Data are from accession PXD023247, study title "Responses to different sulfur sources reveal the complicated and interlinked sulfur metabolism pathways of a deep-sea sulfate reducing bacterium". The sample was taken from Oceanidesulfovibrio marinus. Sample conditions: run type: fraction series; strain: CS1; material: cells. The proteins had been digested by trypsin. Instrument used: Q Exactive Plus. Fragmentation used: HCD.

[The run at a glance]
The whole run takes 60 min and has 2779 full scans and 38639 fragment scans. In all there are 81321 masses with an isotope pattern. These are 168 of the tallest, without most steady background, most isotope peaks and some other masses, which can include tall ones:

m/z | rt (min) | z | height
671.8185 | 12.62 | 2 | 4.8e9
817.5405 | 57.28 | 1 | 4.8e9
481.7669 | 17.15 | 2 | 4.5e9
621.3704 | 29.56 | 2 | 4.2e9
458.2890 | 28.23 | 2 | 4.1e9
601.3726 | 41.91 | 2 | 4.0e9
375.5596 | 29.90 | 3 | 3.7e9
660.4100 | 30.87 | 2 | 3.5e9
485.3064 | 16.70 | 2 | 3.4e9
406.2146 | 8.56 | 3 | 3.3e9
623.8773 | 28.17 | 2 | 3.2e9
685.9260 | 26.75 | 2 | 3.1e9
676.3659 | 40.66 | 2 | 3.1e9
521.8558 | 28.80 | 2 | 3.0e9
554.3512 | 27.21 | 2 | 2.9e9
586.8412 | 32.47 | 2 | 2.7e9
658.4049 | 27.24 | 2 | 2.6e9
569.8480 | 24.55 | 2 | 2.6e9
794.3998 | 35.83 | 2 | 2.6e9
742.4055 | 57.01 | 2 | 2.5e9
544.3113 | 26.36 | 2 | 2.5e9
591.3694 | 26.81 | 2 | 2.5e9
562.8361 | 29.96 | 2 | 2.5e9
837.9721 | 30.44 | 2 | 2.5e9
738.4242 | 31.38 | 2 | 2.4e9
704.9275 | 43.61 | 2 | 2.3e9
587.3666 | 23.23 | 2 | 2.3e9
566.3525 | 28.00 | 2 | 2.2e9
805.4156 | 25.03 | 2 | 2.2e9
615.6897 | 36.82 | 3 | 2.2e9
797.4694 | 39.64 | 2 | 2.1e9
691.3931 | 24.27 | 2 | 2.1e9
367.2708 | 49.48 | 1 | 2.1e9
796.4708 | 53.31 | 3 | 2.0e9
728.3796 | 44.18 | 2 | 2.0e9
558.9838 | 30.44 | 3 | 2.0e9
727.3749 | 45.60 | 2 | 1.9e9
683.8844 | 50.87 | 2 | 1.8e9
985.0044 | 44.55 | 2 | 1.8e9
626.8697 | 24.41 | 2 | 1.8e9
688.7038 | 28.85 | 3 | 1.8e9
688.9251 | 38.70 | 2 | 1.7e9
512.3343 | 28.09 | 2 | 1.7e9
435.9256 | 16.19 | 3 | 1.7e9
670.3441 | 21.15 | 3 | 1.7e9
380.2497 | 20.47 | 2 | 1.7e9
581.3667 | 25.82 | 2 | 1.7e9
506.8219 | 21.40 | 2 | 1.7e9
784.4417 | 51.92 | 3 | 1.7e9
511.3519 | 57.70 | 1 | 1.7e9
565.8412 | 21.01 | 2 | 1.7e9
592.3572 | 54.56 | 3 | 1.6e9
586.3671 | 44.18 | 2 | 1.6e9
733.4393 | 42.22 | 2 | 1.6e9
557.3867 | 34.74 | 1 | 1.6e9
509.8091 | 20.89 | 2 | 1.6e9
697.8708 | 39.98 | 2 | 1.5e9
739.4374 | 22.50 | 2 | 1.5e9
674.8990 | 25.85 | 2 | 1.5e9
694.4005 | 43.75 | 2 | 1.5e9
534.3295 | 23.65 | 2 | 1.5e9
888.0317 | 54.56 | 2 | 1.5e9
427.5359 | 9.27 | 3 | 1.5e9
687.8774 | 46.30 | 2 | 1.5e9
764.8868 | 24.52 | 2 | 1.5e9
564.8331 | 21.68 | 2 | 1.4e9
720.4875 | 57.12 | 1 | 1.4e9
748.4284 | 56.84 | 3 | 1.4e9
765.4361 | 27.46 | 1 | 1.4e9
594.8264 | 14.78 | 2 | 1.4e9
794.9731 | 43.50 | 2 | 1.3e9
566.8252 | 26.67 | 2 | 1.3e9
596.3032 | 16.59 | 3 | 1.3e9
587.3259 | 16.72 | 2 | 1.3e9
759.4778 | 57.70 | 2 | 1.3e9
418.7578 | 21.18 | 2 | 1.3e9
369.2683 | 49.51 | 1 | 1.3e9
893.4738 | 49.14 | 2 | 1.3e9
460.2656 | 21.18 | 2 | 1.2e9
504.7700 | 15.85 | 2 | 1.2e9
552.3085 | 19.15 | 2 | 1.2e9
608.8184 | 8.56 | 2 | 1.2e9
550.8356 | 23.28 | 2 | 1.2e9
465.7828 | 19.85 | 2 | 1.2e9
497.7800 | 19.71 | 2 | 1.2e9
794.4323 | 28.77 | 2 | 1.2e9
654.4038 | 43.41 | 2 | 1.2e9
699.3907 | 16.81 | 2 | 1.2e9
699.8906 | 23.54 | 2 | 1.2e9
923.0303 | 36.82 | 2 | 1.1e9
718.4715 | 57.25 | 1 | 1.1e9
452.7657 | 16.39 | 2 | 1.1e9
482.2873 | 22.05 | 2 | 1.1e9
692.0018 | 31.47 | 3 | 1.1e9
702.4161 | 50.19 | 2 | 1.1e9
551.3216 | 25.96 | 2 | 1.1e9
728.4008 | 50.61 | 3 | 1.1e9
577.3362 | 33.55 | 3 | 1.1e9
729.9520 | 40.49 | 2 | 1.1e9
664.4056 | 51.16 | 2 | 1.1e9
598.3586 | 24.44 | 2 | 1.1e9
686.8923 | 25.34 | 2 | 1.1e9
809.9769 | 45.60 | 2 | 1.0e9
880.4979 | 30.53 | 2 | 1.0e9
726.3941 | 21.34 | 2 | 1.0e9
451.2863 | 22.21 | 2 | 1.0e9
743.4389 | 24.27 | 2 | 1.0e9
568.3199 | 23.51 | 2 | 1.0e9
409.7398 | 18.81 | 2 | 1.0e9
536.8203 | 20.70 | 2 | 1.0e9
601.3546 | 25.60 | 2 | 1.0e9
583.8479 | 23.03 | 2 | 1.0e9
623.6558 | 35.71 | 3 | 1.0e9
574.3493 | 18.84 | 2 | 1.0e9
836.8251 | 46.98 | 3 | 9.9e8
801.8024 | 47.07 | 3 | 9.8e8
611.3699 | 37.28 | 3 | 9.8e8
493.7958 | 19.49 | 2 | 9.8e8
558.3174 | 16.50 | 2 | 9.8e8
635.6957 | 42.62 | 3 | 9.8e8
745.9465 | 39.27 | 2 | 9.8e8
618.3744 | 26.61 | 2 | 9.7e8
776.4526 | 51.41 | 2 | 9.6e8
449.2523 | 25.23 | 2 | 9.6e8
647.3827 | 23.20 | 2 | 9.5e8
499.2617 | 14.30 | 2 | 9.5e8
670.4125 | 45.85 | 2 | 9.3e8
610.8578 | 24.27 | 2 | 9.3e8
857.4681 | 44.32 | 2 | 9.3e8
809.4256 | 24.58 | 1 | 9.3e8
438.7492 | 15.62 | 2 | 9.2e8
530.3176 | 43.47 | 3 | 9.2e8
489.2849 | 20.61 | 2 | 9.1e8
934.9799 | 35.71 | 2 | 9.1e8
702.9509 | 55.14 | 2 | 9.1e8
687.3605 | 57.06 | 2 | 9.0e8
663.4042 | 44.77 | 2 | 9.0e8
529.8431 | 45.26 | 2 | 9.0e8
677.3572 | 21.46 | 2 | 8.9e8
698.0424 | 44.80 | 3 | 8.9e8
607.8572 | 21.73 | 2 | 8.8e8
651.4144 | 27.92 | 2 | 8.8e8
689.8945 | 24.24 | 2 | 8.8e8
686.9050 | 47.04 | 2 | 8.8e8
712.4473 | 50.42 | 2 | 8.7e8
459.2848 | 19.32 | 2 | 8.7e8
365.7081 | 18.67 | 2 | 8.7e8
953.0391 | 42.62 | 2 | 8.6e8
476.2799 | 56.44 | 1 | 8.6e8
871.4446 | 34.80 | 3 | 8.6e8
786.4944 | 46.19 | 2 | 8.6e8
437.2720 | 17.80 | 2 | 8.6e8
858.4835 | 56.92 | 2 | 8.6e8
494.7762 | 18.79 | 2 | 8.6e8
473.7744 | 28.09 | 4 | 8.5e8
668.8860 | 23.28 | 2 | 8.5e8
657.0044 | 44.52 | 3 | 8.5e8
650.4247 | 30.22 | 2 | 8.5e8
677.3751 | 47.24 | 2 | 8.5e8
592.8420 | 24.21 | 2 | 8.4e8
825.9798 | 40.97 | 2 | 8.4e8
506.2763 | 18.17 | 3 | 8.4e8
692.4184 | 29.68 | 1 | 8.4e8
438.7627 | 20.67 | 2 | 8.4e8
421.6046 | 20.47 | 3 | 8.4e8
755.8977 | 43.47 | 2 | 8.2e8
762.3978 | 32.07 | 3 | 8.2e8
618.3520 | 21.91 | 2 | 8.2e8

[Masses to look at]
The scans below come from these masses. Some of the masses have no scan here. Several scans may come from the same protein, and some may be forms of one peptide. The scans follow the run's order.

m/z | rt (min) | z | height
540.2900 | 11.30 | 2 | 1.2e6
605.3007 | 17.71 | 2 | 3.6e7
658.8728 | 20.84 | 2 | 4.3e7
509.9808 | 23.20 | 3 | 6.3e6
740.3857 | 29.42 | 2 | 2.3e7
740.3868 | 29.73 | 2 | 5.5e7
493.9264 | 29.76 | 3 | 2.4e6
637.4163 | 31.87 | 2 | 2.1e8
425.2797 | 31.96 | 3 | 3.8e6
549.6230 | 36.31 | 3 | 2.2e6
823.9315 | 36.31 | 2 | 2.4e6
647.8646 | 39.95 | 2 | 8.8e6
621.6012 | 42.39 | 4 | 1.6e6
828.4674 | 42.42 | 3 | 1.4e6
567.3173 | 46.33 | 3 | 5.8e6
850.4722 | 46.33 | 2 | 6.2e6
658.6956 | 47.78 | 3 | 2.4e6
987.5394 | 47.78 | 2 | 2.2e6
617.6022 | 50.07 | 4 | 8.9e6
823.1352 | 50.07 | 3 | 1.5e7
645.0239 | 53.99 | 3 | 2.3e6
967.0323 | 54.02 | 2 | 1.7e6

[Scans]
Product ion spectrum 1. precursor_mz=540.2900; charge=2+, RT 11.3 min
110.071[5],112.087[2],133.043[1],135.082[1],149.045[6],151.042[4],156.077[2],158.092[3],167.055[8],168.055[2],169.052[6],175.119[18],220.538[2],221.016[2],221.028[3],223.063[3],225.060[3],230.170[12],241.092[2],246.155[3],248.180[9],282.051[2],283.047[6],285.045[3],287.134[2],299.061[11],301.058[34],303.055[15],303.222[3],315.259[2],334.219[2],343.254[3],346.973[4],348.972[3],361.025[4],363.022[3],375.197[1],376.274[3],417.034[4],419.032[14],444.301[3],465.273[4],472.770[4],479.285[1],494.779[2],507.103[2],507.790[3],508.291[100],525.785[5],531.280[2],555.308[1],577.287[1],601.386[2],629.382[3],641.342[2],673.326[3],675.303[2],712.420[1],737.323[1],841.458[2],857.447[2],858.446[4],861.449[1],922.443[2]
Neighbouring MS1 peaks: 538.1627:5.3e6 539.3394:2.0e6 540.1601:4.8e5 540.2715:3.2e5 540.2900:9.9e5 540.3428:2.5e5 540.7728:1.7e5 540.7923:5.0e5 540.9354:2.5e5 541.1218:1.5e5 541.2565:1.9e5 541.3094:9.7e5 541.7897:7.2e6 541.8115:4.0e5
Best candidate: (tmt)-ITANM(ox)ER
P(correct): 0.50
Alternative assignments: other (prob. 0.50)
Ion assignments:
175.119  y1
737.323  y6
343.254  b1
444.301  b2
629.382  b4
158.092  y1-NH3
287.134  y2-NH3
673.326  y6-CH4SO
712.420  b5-CH4SO
841.458  b6-CH4SO
315.259  a1
601.386  a4
508.291  precursor-CH4SO^2
531.280  precursor-H2O^2
112.087  imm. R-NH3
230.170  tag ion

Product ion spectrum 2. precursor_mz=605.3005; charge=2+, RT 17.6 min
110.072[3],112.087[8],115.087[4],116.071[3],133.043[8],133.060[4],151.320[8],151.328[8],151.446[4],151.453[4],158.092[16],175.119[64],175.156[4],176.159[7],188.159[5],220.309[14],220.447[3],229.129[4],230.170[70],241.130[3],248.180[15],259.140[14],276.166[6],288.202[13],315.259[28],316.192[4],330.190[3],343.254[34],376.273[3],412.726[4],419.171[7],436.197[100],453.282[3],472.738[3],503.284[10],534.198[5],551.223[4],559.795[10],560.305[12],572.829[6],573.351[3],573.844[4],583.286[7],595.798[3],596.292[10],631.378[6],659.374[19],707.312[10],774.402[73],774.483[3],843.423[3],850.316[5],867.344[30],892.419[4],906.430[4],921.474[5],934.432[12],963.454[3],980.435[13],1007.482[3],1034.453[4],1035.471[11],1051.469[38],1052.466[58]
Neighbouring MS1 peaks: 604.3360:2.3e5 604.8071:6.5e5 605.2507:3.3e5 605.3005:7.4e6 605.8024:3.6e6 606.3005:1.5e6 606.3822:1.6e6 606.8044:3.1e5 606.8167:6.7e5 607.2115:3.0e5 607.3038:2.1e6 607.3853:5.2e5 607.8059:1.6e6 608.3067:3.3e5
Best candidate: (tmt)-IC(cam)GVDC(cam)TR
P(correct): 0.99
Ion assignments:
175.119  y1
276.166  y2
436.197  y3
551.223  y4
707.312  y6
867.344  y7
343.254  b1
503.284  b2
560.305  b3
659.374  b4
774.402  b5
934.432  b6
1035.471  b7
158.092  y1-NH3
259.140  y2-NH3
419.171  y3-NH3
534.198  y4-NH3
850.316  y7-NH3
315.259  a1
631.378  a4
906.430  a6
1007.482  a7
596.292  precursor-H2O^2
112.087  imm. R-NH3
133.043  imm. C(cam)
230.170  tag ion

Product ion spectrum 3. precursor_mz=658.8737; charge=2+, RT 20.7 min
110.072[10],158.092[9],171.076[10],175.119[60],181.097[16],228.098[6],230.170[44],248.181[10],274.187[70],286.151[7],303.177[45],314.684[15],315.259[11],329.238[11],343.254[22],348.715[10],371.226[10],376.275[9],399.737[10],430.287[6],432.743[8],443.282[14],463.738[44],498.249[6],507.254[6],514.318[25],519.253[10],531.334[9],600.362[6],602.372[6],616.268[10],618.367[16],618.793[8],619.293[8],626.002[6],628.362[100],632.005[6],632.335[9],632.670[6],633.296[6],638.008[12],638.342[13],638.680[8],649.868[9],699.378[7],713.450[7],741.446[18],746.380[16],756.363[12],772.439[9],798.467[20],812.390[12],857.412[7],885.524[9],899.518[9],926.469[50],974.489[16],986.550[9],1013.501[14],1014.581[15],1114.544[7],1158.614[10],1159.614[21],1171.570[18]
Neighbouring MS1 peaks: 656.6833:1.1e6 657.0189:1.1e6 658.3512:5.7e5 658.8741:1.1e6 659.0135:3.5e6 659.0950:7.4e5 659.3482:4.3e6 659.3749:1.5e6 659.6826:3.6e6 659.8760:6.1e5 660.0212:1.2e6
Best candidate: (tmt)-LSTSPGIEQR
P(correct): 0.99
Ion assignments:
175.119  y1
303.177  y2
699.378  y6
974.489  y9
343.254  b1
430.287  b2
531.334  b3
618.367  b4
772.439  b6
885.524  b7
158.092  y1-NH3
286.151  y2-NH3
315.259  a1
649.868  precursor-H2O^2
230.170  tag ion

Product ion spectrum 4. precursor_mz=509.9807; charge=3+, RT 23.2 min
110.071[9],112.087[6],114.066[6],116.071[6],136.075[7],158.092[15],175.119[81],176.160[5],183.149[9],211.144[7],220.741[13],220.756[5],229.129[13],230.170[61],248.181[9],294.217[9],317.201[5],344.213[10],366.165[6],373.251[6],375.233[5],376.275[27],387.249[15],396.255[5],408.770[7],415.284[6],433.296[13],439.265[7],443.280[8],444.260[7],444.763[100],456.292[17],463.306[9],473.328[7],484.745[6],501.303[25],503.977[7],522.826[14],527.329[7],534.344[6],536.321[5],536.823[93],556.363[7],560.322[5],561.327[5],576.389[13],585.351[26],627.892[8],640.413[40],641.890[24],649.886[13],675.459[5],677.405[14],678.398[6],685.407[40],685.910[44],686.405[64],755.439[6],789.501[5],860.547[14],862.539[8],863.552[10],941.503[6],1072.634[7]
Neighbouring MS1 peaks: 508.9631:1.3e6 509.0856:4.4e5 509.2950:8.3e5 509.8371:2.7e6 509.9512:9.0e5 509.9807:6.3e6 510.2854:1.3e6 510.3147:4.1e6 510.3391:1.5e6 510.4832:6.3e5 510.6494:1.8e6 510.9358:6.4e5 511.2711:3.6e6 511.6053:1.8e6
Best candidate: (tmt)-K(tmt)GEDLAPIAR
P(correct): 0.99
Ion assignments:
175.119  y1
456.292  y4
527.329  y5
640.413  y6
755.439  y7
941.503  y9
294.217  b1^2
387.249  b3^2
444.763  b4^2
501.303  b5^2
1072.634  b6
536.823  b6^2
585.351  b7^2
641.890  b8^2
677.405  b9^2
158.092  y1-NH3
229.129  y2-NH3
439.265  y4-NH3
503.977  precursor-H2O^3
183.149  internal PI-CO
211.144  internal PI
112.087  imm. R-NH3
230.170  tag ion

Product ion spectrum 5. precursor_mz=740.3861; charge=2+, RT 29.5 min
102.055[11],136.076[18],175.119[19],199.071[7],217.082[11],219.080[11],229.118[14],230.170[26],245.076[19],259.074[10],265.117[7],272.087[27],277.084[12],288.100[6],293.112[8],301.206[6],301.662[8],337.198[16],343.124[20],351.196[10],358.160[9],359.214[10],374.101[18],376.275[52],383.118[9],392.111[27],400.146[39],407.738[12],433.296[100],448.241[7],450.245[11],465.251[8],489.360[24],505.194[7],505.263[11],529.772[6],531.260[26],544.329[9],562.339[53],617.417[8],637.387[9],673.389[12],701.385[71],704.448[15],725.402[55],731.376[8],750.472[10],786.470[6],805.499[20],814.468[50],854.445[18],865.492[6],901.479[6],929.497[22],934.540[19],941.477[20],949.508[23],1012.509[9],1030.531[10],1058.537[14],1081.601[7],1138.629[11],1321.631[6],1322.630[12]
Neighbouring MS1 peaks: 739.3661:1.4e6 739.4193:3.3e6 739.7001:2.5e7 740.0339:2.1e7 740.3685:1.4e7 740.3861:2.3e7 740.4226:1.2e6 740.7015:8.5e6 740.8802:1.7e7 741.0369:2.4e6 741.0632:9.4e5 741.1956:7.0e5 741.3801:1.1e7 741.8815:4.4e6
Best candidate: (tmt)-EGN(deam)GLTVEQFR
P(correct): 0.45
Alternative assignments: other (prob. 0.55)
Ion assignments:
175.119  y1
450.245  y3
949.508  y8
359.214  b1
531.260  b3
901.479  b7
1030.531  b8
1012.509  b8-H2O
731.376  precursor-H2O^2
102.055  imm. E
230.170  tag ion

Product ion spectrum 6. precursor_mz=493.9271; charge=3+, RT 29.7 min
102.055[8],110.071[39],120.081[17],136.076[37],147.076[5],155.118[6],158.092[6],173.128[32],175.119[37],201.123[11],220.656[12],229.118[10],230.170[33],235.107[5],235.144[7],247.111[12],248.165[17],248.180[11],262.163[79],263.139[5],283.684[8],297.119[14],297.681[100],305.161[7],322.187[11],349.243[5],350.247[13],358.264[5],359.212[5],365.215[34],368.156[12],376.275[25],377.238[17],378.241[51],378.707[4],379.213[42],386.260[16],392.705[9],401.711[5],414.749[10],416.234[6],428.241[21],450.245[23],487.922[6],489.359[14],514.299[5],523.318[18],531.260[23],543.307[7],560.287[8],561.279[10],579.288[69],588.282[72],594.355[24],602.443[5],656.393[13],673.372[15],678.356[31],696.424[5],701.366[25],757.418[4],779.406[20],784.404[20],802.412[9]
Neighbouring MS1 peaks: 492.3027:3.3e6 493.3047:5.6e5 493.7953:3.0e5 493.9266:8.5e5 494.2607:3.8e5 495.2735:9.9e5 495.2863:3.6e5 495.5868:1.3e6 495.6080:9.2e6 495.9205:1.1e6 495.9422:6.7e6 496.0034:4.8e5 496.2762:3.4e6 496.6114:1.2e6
Best candidate: (tmt)-EGN(deam)GLTVEQFR
P(correct): 0.99
Ion assignments:
175.119  y1
322.187  y2
450.245  y3
579.288  y4
678.356  y5
779.406  y6
561.279  y10^2
359.212  b1
416.234  b2
531.260  b3
588.282  b4
701.366  b5
802.412  b6
158.092  y1-NH3
305.161  y2-NH3
784.404  b6-H2O
560.287  a4
673.372  a5
487.922  precursor-H2O^3
102.055  imm. E
120.081  imm. F
230.170  tag ion

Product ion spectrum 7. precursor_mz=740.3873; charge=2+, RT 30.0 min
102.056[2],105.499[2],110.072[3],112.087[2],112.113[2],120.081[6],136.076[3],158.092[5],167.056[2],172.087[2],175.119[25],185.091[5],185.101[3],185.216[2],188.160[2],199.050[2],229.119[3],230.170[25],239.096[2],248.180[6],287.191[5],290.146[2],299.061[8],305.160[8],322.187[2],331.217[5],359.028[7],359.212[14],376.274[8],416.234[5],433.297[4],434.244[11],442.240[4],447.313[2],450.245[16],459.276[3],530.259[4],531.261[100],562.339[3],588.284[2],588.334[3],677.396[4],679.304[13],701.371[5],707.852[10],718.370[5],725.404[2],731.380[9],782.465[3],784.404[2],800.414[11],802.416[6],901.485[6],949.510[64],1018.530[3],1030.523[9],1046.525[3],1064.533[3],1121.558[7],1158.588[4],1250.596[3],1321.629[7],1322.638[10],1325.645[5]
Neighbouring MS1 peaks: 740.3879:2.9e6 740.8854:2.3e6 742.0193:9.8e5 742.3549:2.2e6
Same neutral mass as scan 6, at another charge and at about the same time. The peaks in common include that scan's b2, b3, b4, b5, b6, y1, y2 and y3.
Best candidate: (tmt)-EGN(deam)GLTVEQFR
P(correct): 0.99
Ion assignments:
175.119  y1
322.187  y2
450.245  y3
949.510  y8
1064.533  y9
1121.558  y10
359.212  b1
416.234  b2
531.261  b3
588.284  b4
701.371  b5
802.416  b6
901.485  b7
1030.523  b8
1158.588  b9
158.092  y1-NH3
305.160  y2-NH3
1046.525  y9-H2O
784.404  b6-H2O
331.217  a1
731.380  precursor-H2O^2
229.119  internal VE
102.056  imm. E
112.087  imm. R-NH3
120.081  imm. F
230.170  tag ion

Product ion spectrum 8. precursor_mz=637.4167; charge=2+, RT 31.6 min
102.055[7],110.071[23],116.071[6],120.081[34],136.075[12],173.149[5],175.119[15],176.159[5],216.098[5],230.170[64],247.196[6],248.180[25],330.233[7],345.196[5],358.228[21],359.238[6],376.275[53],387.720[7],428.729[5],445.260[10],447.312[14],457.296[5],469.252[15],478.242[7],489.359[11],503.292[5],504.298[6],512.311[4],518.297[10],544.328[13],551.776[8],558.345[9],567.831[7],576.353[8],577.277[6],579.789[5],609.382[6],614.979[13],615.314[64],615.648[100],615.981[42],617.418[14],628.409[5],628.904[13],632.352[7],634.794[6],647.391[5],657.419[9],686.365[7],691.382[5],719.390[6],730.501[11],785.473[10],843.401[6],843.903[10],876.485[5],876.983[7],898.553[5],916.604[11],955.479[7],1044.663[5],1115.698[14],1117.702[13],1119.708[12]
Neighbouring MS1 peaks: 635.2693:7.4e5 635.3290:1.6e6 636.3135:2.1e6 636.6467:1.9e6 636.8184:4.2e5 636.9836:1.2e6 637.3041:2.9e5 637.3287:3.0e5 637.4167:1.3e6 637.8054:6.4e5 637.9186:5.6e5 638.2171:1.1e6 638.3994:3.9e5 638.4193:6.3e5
Best candidate: (tmt)-QSVIQIK(tmt)
P(correct): 0.99
Ion assignments:
376.275  y1
489.359  y2
617.418  y3
730.501  y4
916.604  y6
358.228  b1
445.260  b2
544.328  b3
657.419  b4
785.473  b5
898.553  b6
330.233  a1
628.409  precursor-H2O^2
628.904  precursor-NH3^2
230.170  tag ion

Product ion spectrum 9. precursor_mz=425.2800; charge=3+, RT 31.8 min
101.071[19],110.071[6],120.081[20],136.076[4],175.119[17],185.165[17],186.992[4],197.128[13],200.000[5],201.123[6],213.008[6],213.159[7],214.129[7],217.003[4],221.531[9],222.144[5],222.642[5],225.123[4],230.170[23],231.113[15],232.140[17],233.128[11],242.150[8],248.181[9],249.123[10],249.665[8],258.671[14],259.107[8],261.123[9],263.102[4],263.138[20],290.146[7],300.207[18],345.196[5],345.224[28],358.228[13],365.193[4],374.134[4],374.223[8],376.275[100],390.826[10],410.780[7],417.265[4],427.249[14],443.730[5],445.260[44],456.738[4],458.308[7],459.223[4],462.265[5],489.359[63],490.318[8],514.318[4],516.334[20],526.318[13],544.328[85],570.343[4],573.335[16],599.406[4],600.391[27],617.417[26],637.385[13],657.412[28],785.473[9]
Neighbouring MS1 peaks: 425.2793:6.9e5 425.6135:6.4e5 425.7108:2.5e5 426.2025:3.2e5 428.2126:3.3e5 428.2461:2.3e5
The same neutral mass as scan 8, in a different charge state and at about the same time. Shared peaks include that scan's b1, b2, b3, b4, b5, y1, y2 and y3.
Best candidate: (tmt)-QSVIQIK(tmt)
P(correct): 0.99
Ion assignments:
376.275  y1
489.359  y2
617.417  y3
358.228  b1
445.260  b2
544.328  b3
657.412  b4
785.473  b5
599.406  y3-H2O
600.391  y3-NH3
427.249  b2-H2O
526.318  b3-H2O
417.265  a2
516.334  a3
185.165  internal VI-CO
213.159  internal VI
242.150  internal IQ
101.071  imm. Q
230.170  tag ion

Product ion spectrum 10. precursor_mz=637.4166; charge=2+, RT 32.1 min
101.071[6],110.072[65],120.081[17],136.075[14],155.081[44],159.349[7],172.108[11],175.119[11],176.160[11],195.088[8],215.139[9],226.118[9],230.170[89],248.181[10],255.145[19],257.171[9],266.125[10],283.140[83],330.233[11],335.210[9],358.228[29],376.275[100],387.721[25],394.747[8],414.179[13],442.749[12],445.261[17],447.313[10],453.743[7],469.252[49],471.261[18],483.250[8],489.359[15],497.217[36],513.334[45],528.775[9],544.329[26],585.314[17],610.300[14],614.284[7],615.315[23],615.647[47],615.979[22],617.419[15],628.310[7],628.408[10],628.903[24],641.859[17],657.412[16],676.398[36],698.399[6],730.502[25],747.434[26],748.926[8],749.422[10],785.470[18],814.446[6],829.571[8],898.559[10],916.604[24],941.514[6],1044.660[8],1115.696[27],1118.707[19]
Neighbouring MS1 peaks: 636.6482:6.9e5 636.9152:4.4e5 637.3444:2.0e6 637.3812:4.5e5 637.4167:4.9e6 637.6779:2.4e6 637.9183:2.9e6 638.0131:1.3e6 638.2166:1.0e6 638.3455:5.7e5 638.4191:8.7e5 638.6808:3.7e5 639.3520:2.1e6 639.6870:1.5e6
Same precursor as scan 8. The peaks in common include scan 8's b4, b5, b6, y1, y2, y3, y4 and y6.
Best candidate: (tmt)-QSVIQIK(tmt)
P(correct): 0.99
Ion assignments:
376.275  y1
489.359  y2
617.419  y3
730.502  y4
829.571  y5
916.604  y6
358.228  b1
445.261  b2
544.329  b3
657.412  b4
785.470  b5
898.559  b6
330.233  a1
628.408  precursor-H2O^2
628.903  precursor-NH3^2
101.071  imm. Q
230.170  tag ion

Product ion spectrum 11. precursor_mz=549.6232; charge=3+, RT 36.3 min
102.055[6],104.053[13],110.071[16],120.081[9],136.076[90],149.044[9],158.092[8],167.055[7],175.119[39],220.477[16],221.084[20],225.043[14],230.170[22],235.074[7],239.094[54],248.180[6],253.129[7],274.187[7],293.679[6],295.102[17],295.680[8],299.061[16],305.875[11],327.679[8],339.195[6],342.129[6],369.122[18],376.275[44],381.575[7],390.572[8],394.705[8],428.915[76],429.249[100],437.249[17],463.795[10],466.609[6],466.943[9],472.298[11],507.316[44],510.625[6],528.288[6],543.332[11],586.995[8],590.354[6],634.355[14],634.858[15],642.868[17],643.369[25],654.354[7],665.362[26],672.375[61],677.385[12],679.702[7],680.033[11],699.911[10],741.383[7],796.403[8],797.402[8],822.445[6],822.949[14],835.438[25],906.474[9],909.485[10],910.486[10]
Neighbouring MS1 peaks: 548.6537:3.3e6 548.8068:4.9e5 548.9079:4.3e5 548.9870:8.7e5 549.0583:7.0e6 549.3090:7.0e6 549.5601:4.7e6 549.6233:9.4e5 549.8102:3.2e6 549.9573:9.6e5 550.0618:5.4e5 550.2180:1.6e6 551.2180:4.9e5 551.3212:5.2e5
Best candidate: (tmt)-ELAEYASM(ox)MK(tmt)
P(correct): 0.98
Ion assignments:
376.275  y1
507.316  y2
654.354  y3
327.679  y3^2
741.383  y4
472.298  b2
543.332  b3
672.375  b4
835.438  b5
906.474  b6
590.354  y3-CH4SO
295.680  y3-CH4SO^2
677.385  y4-CH4SO
528.288  precursor-CH4SO^3
102.055  imm. E
104.053  imm. M
136.076  imm. Y
230.170  tag ion

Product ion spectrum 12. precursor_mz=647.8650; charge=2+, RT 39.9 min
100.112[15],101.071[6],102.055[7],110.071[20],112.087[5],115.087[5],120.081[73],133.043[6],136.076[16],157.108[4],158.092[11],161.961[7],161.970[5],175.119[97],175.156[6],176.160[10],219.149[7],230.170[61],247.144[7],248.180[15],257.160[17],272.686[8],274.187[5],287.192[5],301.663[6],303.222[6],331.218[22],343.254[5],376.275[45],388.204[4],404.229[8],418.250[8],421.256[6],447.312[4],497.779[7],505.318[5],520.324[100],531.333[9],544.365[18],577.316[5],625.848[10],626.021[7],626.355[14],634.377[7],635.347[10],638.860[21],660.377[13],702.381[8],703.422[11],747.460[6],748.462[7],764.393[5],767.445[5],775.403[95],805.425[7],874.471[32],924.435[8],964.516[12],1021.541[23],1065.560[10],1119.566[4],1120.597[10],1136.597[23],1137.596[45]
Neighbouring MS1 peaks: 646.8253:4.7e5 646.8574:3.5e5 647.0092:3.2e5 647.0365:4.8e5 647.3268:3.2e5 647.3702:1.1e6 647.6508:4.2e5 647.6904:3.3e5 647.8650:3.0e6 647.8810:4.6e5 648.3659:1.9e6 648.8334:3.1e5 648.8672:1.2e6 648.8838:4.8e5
Best candidate: (tmt)-TSLEDVFVR
P(correct): 0.99
Ion assignments:
175.119  y1
274.187  y2
421.256  y3
520.324  y4
635.347  y5
764.393  y6
964.516  y8
331.218  b1
418.250  b2
531.333  b3
660.377  b4
775.403  b5
874.471  b6
1021.541  b7
157.108  y1-H2O
158.092  y1-NH3
257.160  y2-NH3
404.229  y3-NH3
303.222  a1
638.860  precursor-H2O^2
219.149  internal VF-CO
247.144  internal VF
102.055  imm. E
112.087  imm. R-NH3
120.081  imm. F
230.170  tag ion

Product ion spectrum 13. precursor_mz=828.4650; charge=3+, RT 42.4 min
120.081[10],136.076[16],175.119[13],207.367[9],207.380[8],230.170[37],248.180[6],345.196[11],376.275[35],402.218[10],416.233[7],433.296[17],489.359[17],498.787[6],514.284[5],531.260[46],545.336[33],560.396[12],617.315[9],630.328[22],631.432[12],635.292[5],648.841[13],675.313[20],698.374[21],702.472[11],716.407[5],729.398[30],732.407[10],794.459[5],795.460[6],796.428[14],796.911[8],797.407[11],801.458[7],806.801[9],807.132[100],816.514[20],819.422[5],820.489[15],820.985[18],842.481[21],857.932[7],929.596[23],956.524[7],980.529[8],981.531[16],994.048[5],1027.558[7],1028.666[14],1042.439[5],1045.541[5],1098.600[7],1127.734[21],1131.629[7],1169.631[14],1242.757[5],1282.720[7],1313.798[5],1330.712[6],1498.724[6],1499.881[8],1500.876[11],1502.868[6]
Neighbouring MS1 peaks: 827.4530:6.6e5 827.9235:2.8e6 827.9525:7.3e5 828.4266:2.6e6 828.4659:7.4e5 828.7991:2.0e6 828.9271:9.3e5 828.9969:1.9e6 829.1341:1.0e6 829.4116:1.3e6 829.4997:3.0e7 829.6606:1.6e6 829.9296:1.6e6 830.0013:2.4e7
Best candidate: (tmt)-STLFNM(ox)IGGLDK(tmt)PSDGK(tmt)
P(correct): 0.90
Ion assignments:
376.275  y1
433.296  y2
732.407  y5
545.336  y6^2
716.407  y10^2
1330.712  b11-CH4SO
1045.541  b16-H2O^2
807.132  precursor-CH4SO^3
120.081  imm. F
230.170  tag ion

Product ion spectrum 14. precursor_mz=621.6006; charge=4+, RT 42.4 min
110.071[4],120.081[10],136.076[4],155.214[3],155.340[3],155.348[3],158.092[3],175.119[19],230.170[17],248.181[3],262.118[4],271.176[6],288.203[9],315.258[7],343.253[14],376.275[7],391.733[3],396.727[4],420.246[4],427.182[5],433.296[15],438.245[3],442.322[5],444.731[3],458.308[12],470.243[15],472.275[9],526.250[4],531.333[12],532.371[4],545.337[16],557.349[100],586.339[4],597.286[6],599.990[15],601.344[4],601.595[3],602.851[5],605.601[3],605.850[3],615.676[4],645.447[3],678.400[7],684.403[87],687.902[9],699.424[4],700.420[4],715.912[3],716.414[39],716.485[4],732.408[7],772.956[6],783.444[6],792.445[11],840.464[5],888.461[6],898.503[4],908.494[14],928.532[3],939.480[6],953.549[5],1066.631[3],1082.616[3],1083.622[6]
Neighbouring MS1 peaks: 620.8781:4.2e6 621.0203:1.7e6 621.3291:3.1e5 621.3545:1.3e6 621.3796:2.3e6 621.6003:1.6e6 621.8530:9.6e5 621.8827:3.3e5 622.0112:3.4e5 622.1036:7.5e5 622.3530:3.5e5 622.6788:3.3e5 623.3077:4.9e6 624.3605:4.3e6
Same neutral mass as scan 13, at another charge and at about the same time. Shared peaks include scan 13's y1, y2, y5, y6^2 and y10^2.
Best candidate: (tmt)-STLFNM(ox)IGGLDK(tmt)PSDGK(tmt)
P(correct): 0.99
Ion assignments:
376.275  y1
433.296  y2
732.408  y5
545.337  y6^2
602.851  y7^2
687.902  y9^2
716.414  y10^2
772.956  y11^2
531.333  b3
678.400  b4
792.445  b5
939.480  b6
605.601  precursor-CH4SO^4
120.081  imm. F
230.170  tag ion
605.850  precursor-CH4SO^4 13C

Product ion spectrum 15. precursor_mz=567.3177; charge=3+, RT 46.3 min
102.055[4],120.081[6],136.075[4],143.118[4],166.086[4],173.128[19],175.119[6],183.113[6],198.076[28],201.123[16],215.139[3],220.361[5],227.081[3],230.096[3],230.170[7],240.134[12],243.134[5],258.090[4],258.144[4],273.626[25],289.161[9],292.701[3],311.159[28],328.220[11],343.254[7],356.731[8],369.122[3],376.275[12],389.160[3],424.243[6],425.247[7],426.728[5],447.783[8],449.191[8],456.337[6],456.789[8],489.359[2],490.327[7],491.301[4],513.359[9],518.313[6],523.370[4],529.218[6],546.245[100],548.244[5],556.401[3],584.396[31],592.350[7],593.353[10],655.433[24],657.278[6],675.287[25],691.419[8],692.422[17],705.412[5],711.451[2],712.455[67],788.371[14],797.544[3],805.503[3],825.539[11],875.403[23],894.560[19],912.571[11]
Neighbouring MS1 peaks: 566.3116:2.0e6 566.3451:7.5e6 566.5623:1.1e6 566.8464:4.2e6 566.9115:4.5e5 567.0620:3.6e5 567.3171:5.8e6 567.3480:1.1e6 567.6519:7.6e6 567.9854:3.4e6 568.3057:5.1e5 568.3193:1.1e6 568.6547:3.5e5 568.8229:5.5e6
Best candidate: (tmt)-LLGAAGLSLEPC(cam)GGR
P(correct): 0.99
Ion assignments:
175.119  y1
289.161  y3
449.191  y4
546.245  y5
273.626  y5^2
675.287  y6
788.371  y7
875.403  y8
343.254  b1
456.337  b2
513.359  b3
584.396  b4
655.433  b5
712.455  b6
825.539  b7
912.571  b8
529.218  y5-NH3
657.278  y6-H2O
894.560  b8-H2O
556.401  a4
797.544  a7
173.128  internal LS-CO
183.113  internal LS-H2O
201.123  internal LS
215.139  internal LE-CO
230.096  internal PC(cam)-CO
240.134  internal GLS-H2O
243.134  internal LE
258.090  internal PC(cam)
258.144  internal GLS
102.055  imm. E
230.170  tag ion

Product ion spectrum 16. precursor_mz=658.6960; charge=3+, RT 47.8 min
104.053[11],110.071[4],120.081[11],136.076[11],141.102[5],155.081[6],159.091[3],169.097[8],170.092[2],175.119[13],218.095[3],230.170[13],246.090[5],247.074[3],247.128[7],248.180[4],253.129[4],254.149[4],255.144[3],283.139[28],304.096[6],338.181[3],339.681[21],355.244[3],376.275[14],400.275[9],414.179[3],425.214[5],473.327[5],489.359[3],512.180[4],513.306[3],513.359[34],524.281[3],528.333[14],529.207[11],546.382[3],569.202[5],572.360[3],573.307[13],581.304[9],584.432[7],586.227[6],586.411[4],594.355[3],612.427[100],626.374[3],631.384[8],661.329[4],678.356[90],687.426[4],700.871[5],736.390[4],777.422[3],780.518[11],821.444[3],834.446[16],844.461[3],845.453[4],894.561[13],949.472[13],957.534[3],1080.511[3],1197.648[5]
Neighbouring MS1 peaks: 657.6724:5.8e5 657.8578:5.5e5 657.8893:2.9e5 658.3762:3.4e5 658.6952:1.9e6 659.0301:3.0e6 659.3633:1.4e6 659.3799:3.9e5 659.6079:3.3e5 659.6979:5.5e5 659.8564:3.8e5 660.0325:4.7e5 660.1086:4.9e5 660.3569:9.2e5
Best candidate: (tmt)-GILVPANMDGVPGVSYR
P(correct): 0.99
Ion assignments:
175.119  y1
338.181  y2
425.214  y3
524.281  y4
581.304  y5
678.356  y6
339.681  y6^2
777.422  y7
834.446  y8
949.472  y9
1080.511  y10
400.275  b2
513.359  b3
612.427  b4
780.518  b6
894.561  b7
1197.648  b10
661.329  y6-NH3
584.432  a4
141.102  internal PA-CO
155.081  internal PG
169.097  internal PA
218.095  internal NM-CO
246.090  internal NM
247.074  internal MD
254.149  internal GVP
283.139  internal PAN
304.096  internal MDG
414.179  internal PANM
529.207  internal PANMD
586.227  internal PANMDG
104.053  imm. M
136.076  imm. Y
230.170  tag ion

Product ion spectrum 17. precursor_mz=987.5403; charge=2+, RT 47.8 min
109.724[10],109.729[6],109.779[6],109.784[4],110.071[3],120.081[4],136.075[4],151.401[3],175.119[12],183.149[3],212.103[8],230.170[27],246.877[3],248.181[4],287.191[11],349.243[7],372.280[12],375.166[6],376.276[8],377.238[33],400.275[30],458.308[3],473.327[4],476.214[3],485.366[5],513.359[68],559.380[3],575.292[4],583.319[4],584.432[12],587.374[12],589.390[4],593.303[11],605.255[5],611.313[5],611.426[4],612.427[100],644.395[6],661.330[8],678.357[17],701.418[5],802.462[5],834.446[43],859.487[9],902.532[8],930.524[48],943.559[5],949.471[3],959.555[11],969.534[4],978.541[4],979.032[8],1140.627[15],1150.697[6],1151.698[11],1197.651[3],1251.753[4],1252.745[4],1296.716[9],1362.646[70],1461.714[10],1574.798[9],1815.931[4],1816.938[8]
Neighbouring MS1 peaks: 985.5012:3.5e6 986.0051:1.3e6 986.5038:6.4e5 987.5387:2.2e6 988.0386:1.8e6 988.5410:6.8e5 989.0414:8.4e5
The same neutral mass as scan 16, at another charge and at about the same time. Shared peaks include scan 16's b2, b3, b4, b10, y1, y6, y8 and y9.
Best candidate: (tmt)-GILVPANMDGVPGVSYR
P(correct): 0.99
Ion assignments:
175.119  y1
678.357  y6
834.446  y8
949.471  y9
1362.646  y13
1461.714  y14
1574.798  y15
287.191  b1
400.275  b2
513.359  b3
612.427  b4
1140.627  b9
1197.651  b10
1296.716  b11
661.330  y6-NH3
372.280  a2
485.366  a3
584.432  a4
136.075  imm. Y
230.170  tag ion

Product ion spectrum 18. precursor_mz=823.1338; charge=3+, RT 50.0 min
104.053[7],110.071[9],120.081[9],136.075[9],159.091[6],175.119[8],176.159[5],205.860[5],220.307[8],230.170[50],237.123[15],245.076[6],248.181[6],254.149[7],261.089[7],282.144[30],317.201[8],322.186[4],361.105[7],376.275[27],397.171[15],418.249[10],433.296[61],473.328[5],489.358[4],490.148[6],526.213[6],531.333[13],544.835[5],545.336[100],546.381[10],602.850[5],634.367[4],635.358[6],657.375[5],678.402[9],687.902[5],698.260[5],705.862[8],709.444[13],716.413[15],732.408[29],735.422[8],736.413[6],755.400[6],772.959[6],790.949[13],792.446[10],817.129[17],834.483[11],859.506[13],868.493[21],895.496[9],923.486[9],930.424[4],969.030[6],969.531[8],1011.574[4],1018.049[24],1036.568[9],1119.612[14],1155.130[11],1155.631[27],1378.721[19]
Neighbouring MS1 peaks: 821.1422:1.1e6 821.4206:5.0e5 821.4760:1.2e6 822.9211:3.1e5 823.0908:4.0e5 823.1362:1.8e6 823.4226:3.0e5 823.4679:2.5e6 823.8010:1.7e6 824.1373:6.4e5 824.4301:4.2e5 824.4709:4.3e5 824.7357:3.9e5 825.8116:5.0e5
Relative to scan 13, this peptide measures about 15.99 Da lighter. The peaks in common include that scan's y1, y2, y5, y6^2 and y10^2.
Best candidate: (tmt)-STLFNMIGGLDK(tmt)PSDGK(tmt)
P(correct): 0.99
Ion assignments:
376.275  y1
433.296  y2
635.358  y4
732.408  y5
545.336  y6^2
602.850  y7^2
687.902  y9^2
716.413  y10^2
772.959  y11^2
895.496  y13^2
969.030  y14^2
317.201  b1
418.249  b2
531.333  b3
678.402  b4
792.446  b5
923.486  b6
1036.568  b7
1378.721  b11
868.493  b12^2
1018.049  b15^2
817.129  precursor-H2O^3
657.375  internal DK(tmt)PS
104.053  imm. M
120.081  imm. F
230.170  tag ion
969.531  y14^2 13C

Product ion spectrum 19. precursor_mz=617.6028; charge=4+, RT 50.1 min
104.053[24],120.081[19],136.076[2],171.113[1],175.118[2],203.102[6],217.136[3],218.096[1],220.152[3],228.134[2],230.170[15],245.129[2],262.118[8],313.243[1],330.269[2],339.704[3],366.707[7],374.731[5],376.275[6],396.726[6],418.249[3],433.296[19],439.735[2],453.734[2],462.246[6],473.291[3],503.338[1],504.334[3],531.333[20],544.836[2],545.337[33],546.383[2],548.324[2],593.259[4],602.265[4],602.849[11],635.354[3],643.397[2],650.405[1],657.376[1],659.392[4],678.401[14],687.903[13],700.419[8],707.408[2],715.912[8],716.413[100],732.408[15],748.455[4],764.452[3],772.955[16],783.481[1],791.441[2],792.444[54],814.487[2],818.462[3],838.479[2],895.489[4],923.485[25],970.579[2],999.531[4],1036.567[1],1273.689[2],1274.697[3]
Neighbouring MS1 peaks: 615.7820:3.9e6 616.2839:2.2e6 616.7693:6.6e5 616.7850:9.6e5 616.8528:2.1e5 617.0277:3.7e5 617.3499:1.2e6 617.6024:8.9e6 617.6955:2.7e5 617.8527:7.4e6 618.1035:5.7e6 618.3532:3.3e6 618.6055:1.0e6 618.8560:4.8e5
The same neutral mass as scan 18, at another charge and at about the same time. Recurring here: scan 18's y4, y5, y6^2, y7^2, y9^2, y10^2, y11^2 and y13^2.
Best candidate: (tmt)-STLFNMIGGLDK(tmt)PSDGK(tmt)
P(correct): 0.99
Ion assignments:
376.275  y1
433.296  y2
548.324  y3
635.354  y4
732.408  y5
366.707  y5^2
545.337  y6^2
602.849  y7^2
659.392  y8^2
687.903  y9^2
716.413  y10^2
772.955  y11^2
838.479  y12^2
895.489  y13^2
418.249  b2
531.333  b3
678.401  b4
792.444  b5
923.485  b6
1036.567  b7
707.408  y10-H2O^2
503.338  a3
650.405  a4
764.452  a5
171.113  internal IG
228.134  internal IGG
262.118  internal FN
473.291  internal DK(tmt)
643.397  internal GLDK(tmt)
657.376  internal DK(tmt)PS
104.053  imm. M
120.081  imm. F
230.170  tag ion

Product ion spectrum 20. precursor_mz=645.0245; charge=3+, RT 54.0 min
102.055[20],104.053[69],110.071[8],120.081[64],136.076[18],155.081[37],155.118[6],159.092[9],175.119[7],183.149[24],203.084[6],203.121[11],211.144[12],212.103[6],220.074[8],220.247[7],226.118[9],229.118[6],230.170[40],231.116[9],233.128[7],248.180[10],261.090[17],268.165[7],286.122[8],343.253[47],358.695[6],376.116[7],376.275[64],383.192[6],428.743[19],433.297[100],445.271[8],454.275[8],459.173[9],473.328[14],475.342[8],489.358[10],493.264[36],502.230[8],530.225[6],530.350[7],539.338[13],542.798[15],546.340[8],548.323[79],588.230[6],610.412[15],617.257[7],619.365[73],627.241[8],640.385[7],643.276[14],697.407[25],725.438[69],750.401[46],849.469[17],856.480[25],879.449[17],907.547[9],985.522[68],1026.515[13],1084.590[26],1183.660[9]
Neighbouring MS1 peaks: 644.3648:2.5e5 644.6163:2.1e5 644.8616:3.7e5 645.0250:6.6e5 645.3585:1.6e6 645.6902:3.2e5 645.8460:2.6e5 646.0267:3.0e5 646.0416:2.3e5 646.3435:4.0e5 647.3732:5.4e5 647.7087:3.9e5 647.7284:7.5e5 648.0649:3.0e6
Best candidate: (tmt)-IPGLDMEVVMADGK(tmt)
P(correct): 0.99
Ion assignments:
376.275  y1
433.297  y2
548.323  y3
619.365  y4
750.401  y5
849.469  y6
343.253  b1
610.412  b4
725.438  b5
856.480  b6
985.522  b7
1084.590  b8
1183.660  b9
155.081  internal PG
203.084  internal MA
203.121  internal VM-CO
229.118  internal LD
231.116  internal VM
261.090  internal ME
268.165  internal PGL
376.116  internal DME
383.192  internal PGLD
643.276  internal PGLDME
102.055  imm. E
104.053  imm. M
230.170  tag ion

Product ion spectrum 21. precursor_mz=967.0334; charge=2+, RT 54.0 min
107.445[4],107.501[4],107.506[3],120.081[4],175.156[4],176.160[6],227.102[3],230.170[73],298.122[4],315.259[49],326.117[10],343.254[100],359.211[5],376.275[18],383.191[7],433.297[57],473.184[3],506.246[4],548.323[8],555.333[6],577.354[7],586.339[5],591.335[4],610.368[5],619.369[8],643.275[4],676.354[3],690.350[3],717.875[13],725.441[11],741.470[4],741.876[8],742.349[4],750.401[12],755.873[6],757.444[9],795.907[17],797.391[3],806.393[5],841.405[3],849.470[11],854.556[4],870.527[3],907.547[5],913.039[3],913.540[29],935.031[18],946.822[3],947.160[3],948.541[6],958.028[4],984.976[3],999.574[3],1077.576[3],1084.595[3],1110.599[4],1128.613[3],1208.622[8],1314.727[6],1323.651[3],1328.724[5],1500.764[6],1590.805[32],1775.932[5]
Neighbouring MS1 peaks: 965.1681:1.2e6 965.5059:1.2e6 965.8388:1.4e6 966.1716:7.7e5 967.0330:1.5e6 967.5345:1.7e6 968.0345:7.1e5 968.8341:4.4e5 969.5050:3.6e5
The same neutral mass as scan 20, in a different charge state and at about the same time. Shared peaks include scan 20's b5, b8, y1, y2, y3, y4, y5 and y6.
Best candidate: (tmt)-IPGLDMEVVMADGK(tmt)
P(correct): 0.99
Ion assignments:
376.275  y1
433.297  y2
548.323  y3
619.369  y4
750.401  y5
849.470  y6
948.541  y7
1077.576  y8
1208.622  y9
1323.651  y10
1590.805  y13
795.907  y13^2
343.254  b1
725.441  b5
1084.595  b8
1500.764  b12
315.259  a1
958.028  precursor-H2O^2
383.191  internal PGLD
643.275  internal PGLDME
230.170  tag ion

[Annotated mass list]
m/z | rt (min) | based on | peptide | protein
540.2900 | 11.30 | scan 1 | (tmt)-ITANM(ox)ER (uncertain) | Copper resistance system multicopper oxidase (A0ABX6NDL7), if the peptide is right
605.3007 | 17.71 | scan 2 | (tmt)-IC(cam)GVDC(cam)TR | ABC transporter ATP-binding protein (A0A6P1ZH68)
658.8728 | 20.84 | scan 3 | (tmt)-LSTSPGIEQR | Copper resistance system multicopper oxidase (A0ABX6NDL7)
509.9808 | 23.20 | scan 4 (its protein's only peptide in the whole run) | (tmt)-K(tmt)GEDLAPIAR | Glycosyltransferase family 4 protein (A0ABX6NCW8) (rests on one peptide)
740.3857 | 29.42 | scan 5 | (tmt)-EGN(deam)GLTVEQFR (only a guess) | PpiC domain-containing protein (A0A6P1ZII6), if the peptide is right
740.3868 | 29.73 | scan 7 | (tmt)-EGN(deam)GLTVEQFR | PpiC domain-containing protein (A0A6P1ZII6)
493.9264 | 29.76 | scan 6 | (tmt)-EGN(deam)GLTVEQFR | PpiC domain-containing protein (A0A6P1ZII6)
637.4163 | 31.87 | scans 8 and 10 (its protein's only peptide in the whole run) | (tmt)-QSVIQIK(tmt) | infC (rests on one peptide)
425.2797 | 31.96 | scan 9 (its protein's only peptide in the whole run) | (tmt)-QSVIQIK(tmt) | infC (rests on one peptide)
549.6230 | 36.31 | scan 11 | (tmt)-ELAEYASM(ox)MK(tmt) | PpiC domain-containing protein (A0A6P1ZII6)
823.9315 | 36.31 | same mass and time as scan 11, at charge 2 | (tmt)-ELAEYASM(ox)MK(tmt) | PpiC domain-containing protein (A0A6P1ZII6)
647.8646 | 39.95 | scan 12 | (tmt)-TSLEDVFVR | ABC transporter ATP-binding protein (A0A6P1ZH68)
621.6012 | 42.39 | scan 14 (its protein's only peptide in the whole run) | (tmt)-STLFNM(ox)IGGLDK(tmt)PSDGK(tmt) | ABC transporter ATP-binding protein (A0A6P1ZKI8) (rests on one peptide)
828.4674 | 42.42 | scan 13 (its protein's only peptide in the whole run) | (tmt)-STLFNM(ox)IGGLDK(tmt)PSDGK(tmt) | ABC transporter ATP-binding protein (A0A6P1ZKI8) (rests on one peptide)
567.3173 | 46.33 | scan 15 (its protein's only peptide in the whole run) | (tmt)-LLGAAGLSLEPC(cam)GGR | HAMP domain-containing histidine kinase (A0A6P1ZAV0) (rests on one peptide)
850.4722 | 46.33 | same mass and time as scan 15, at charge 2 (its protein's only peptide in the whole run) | (tmt)-LLGAAGLSLEPC(cam)GGR | HAMP domain-containing histidine kinase (A0A6P1ZAV0) (rests on one peptide)
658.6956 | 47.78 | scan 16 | (tmt)-GILVPANMDGVPGVSYR | Copper resistance system multicopper oxidase (A0ABX6NDL7)
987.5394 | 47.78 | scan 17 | (tmt)-GILVPANMDGVPGVSYR | Copper resistance system multicopper oxidase (A0ABX6NDL7)
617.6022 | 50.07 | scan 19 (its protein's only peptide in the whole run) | (tmt)-STLFNMIGGLDK(tmt)PSDGK(tmt) | ABC transporter ATP-binding protein (A0A6P1ZKI8) (rests on one peptide)
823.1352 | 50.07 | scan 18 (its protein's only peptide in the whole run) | (tmt)-STLFNMIGGLDK(tmt)PSDGK(tmt) | ABC transporter ATP-binding protein (A0A6P1ZKI8) (rests on one peptide)
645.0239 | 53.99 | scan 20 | (tmt)-IPGLDMEVVMADGK(tmt) | Copper resistance system multicopper oxidase (A0ABX6NDL7)
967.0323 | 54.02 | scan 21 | (tmt)-IPGLDMEVVMADGK(tmt) | Copper resistance system multicopper oxidase (A0ABX6NDL7)

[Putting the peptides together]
- Scans 2 and 12: 2 peptides of ABC transporter ATP-binding protein (DQK91_07955, A0A6P1ZH68). These scans cover residues 64-71 and 298-306 of its 326 residues.
- Scans 3, 16, 17, 20 and 21: 3 peptides of Copper resistance system multicopper oxidase (E8L03_02415, A0ABX6NDL7). These scans cover residues 34-43, 107-123 and 290-303 of its 589 residues. Scan 1 may belong here too.
- Scans 6, 7 and 11: 2 peptides of PpiC domain-containing protein (DQK91_06705, A0A6P1ZII6). These scans cover residues 111-121 and 162-171 of its 366 residues. Scan 5 may belong here too.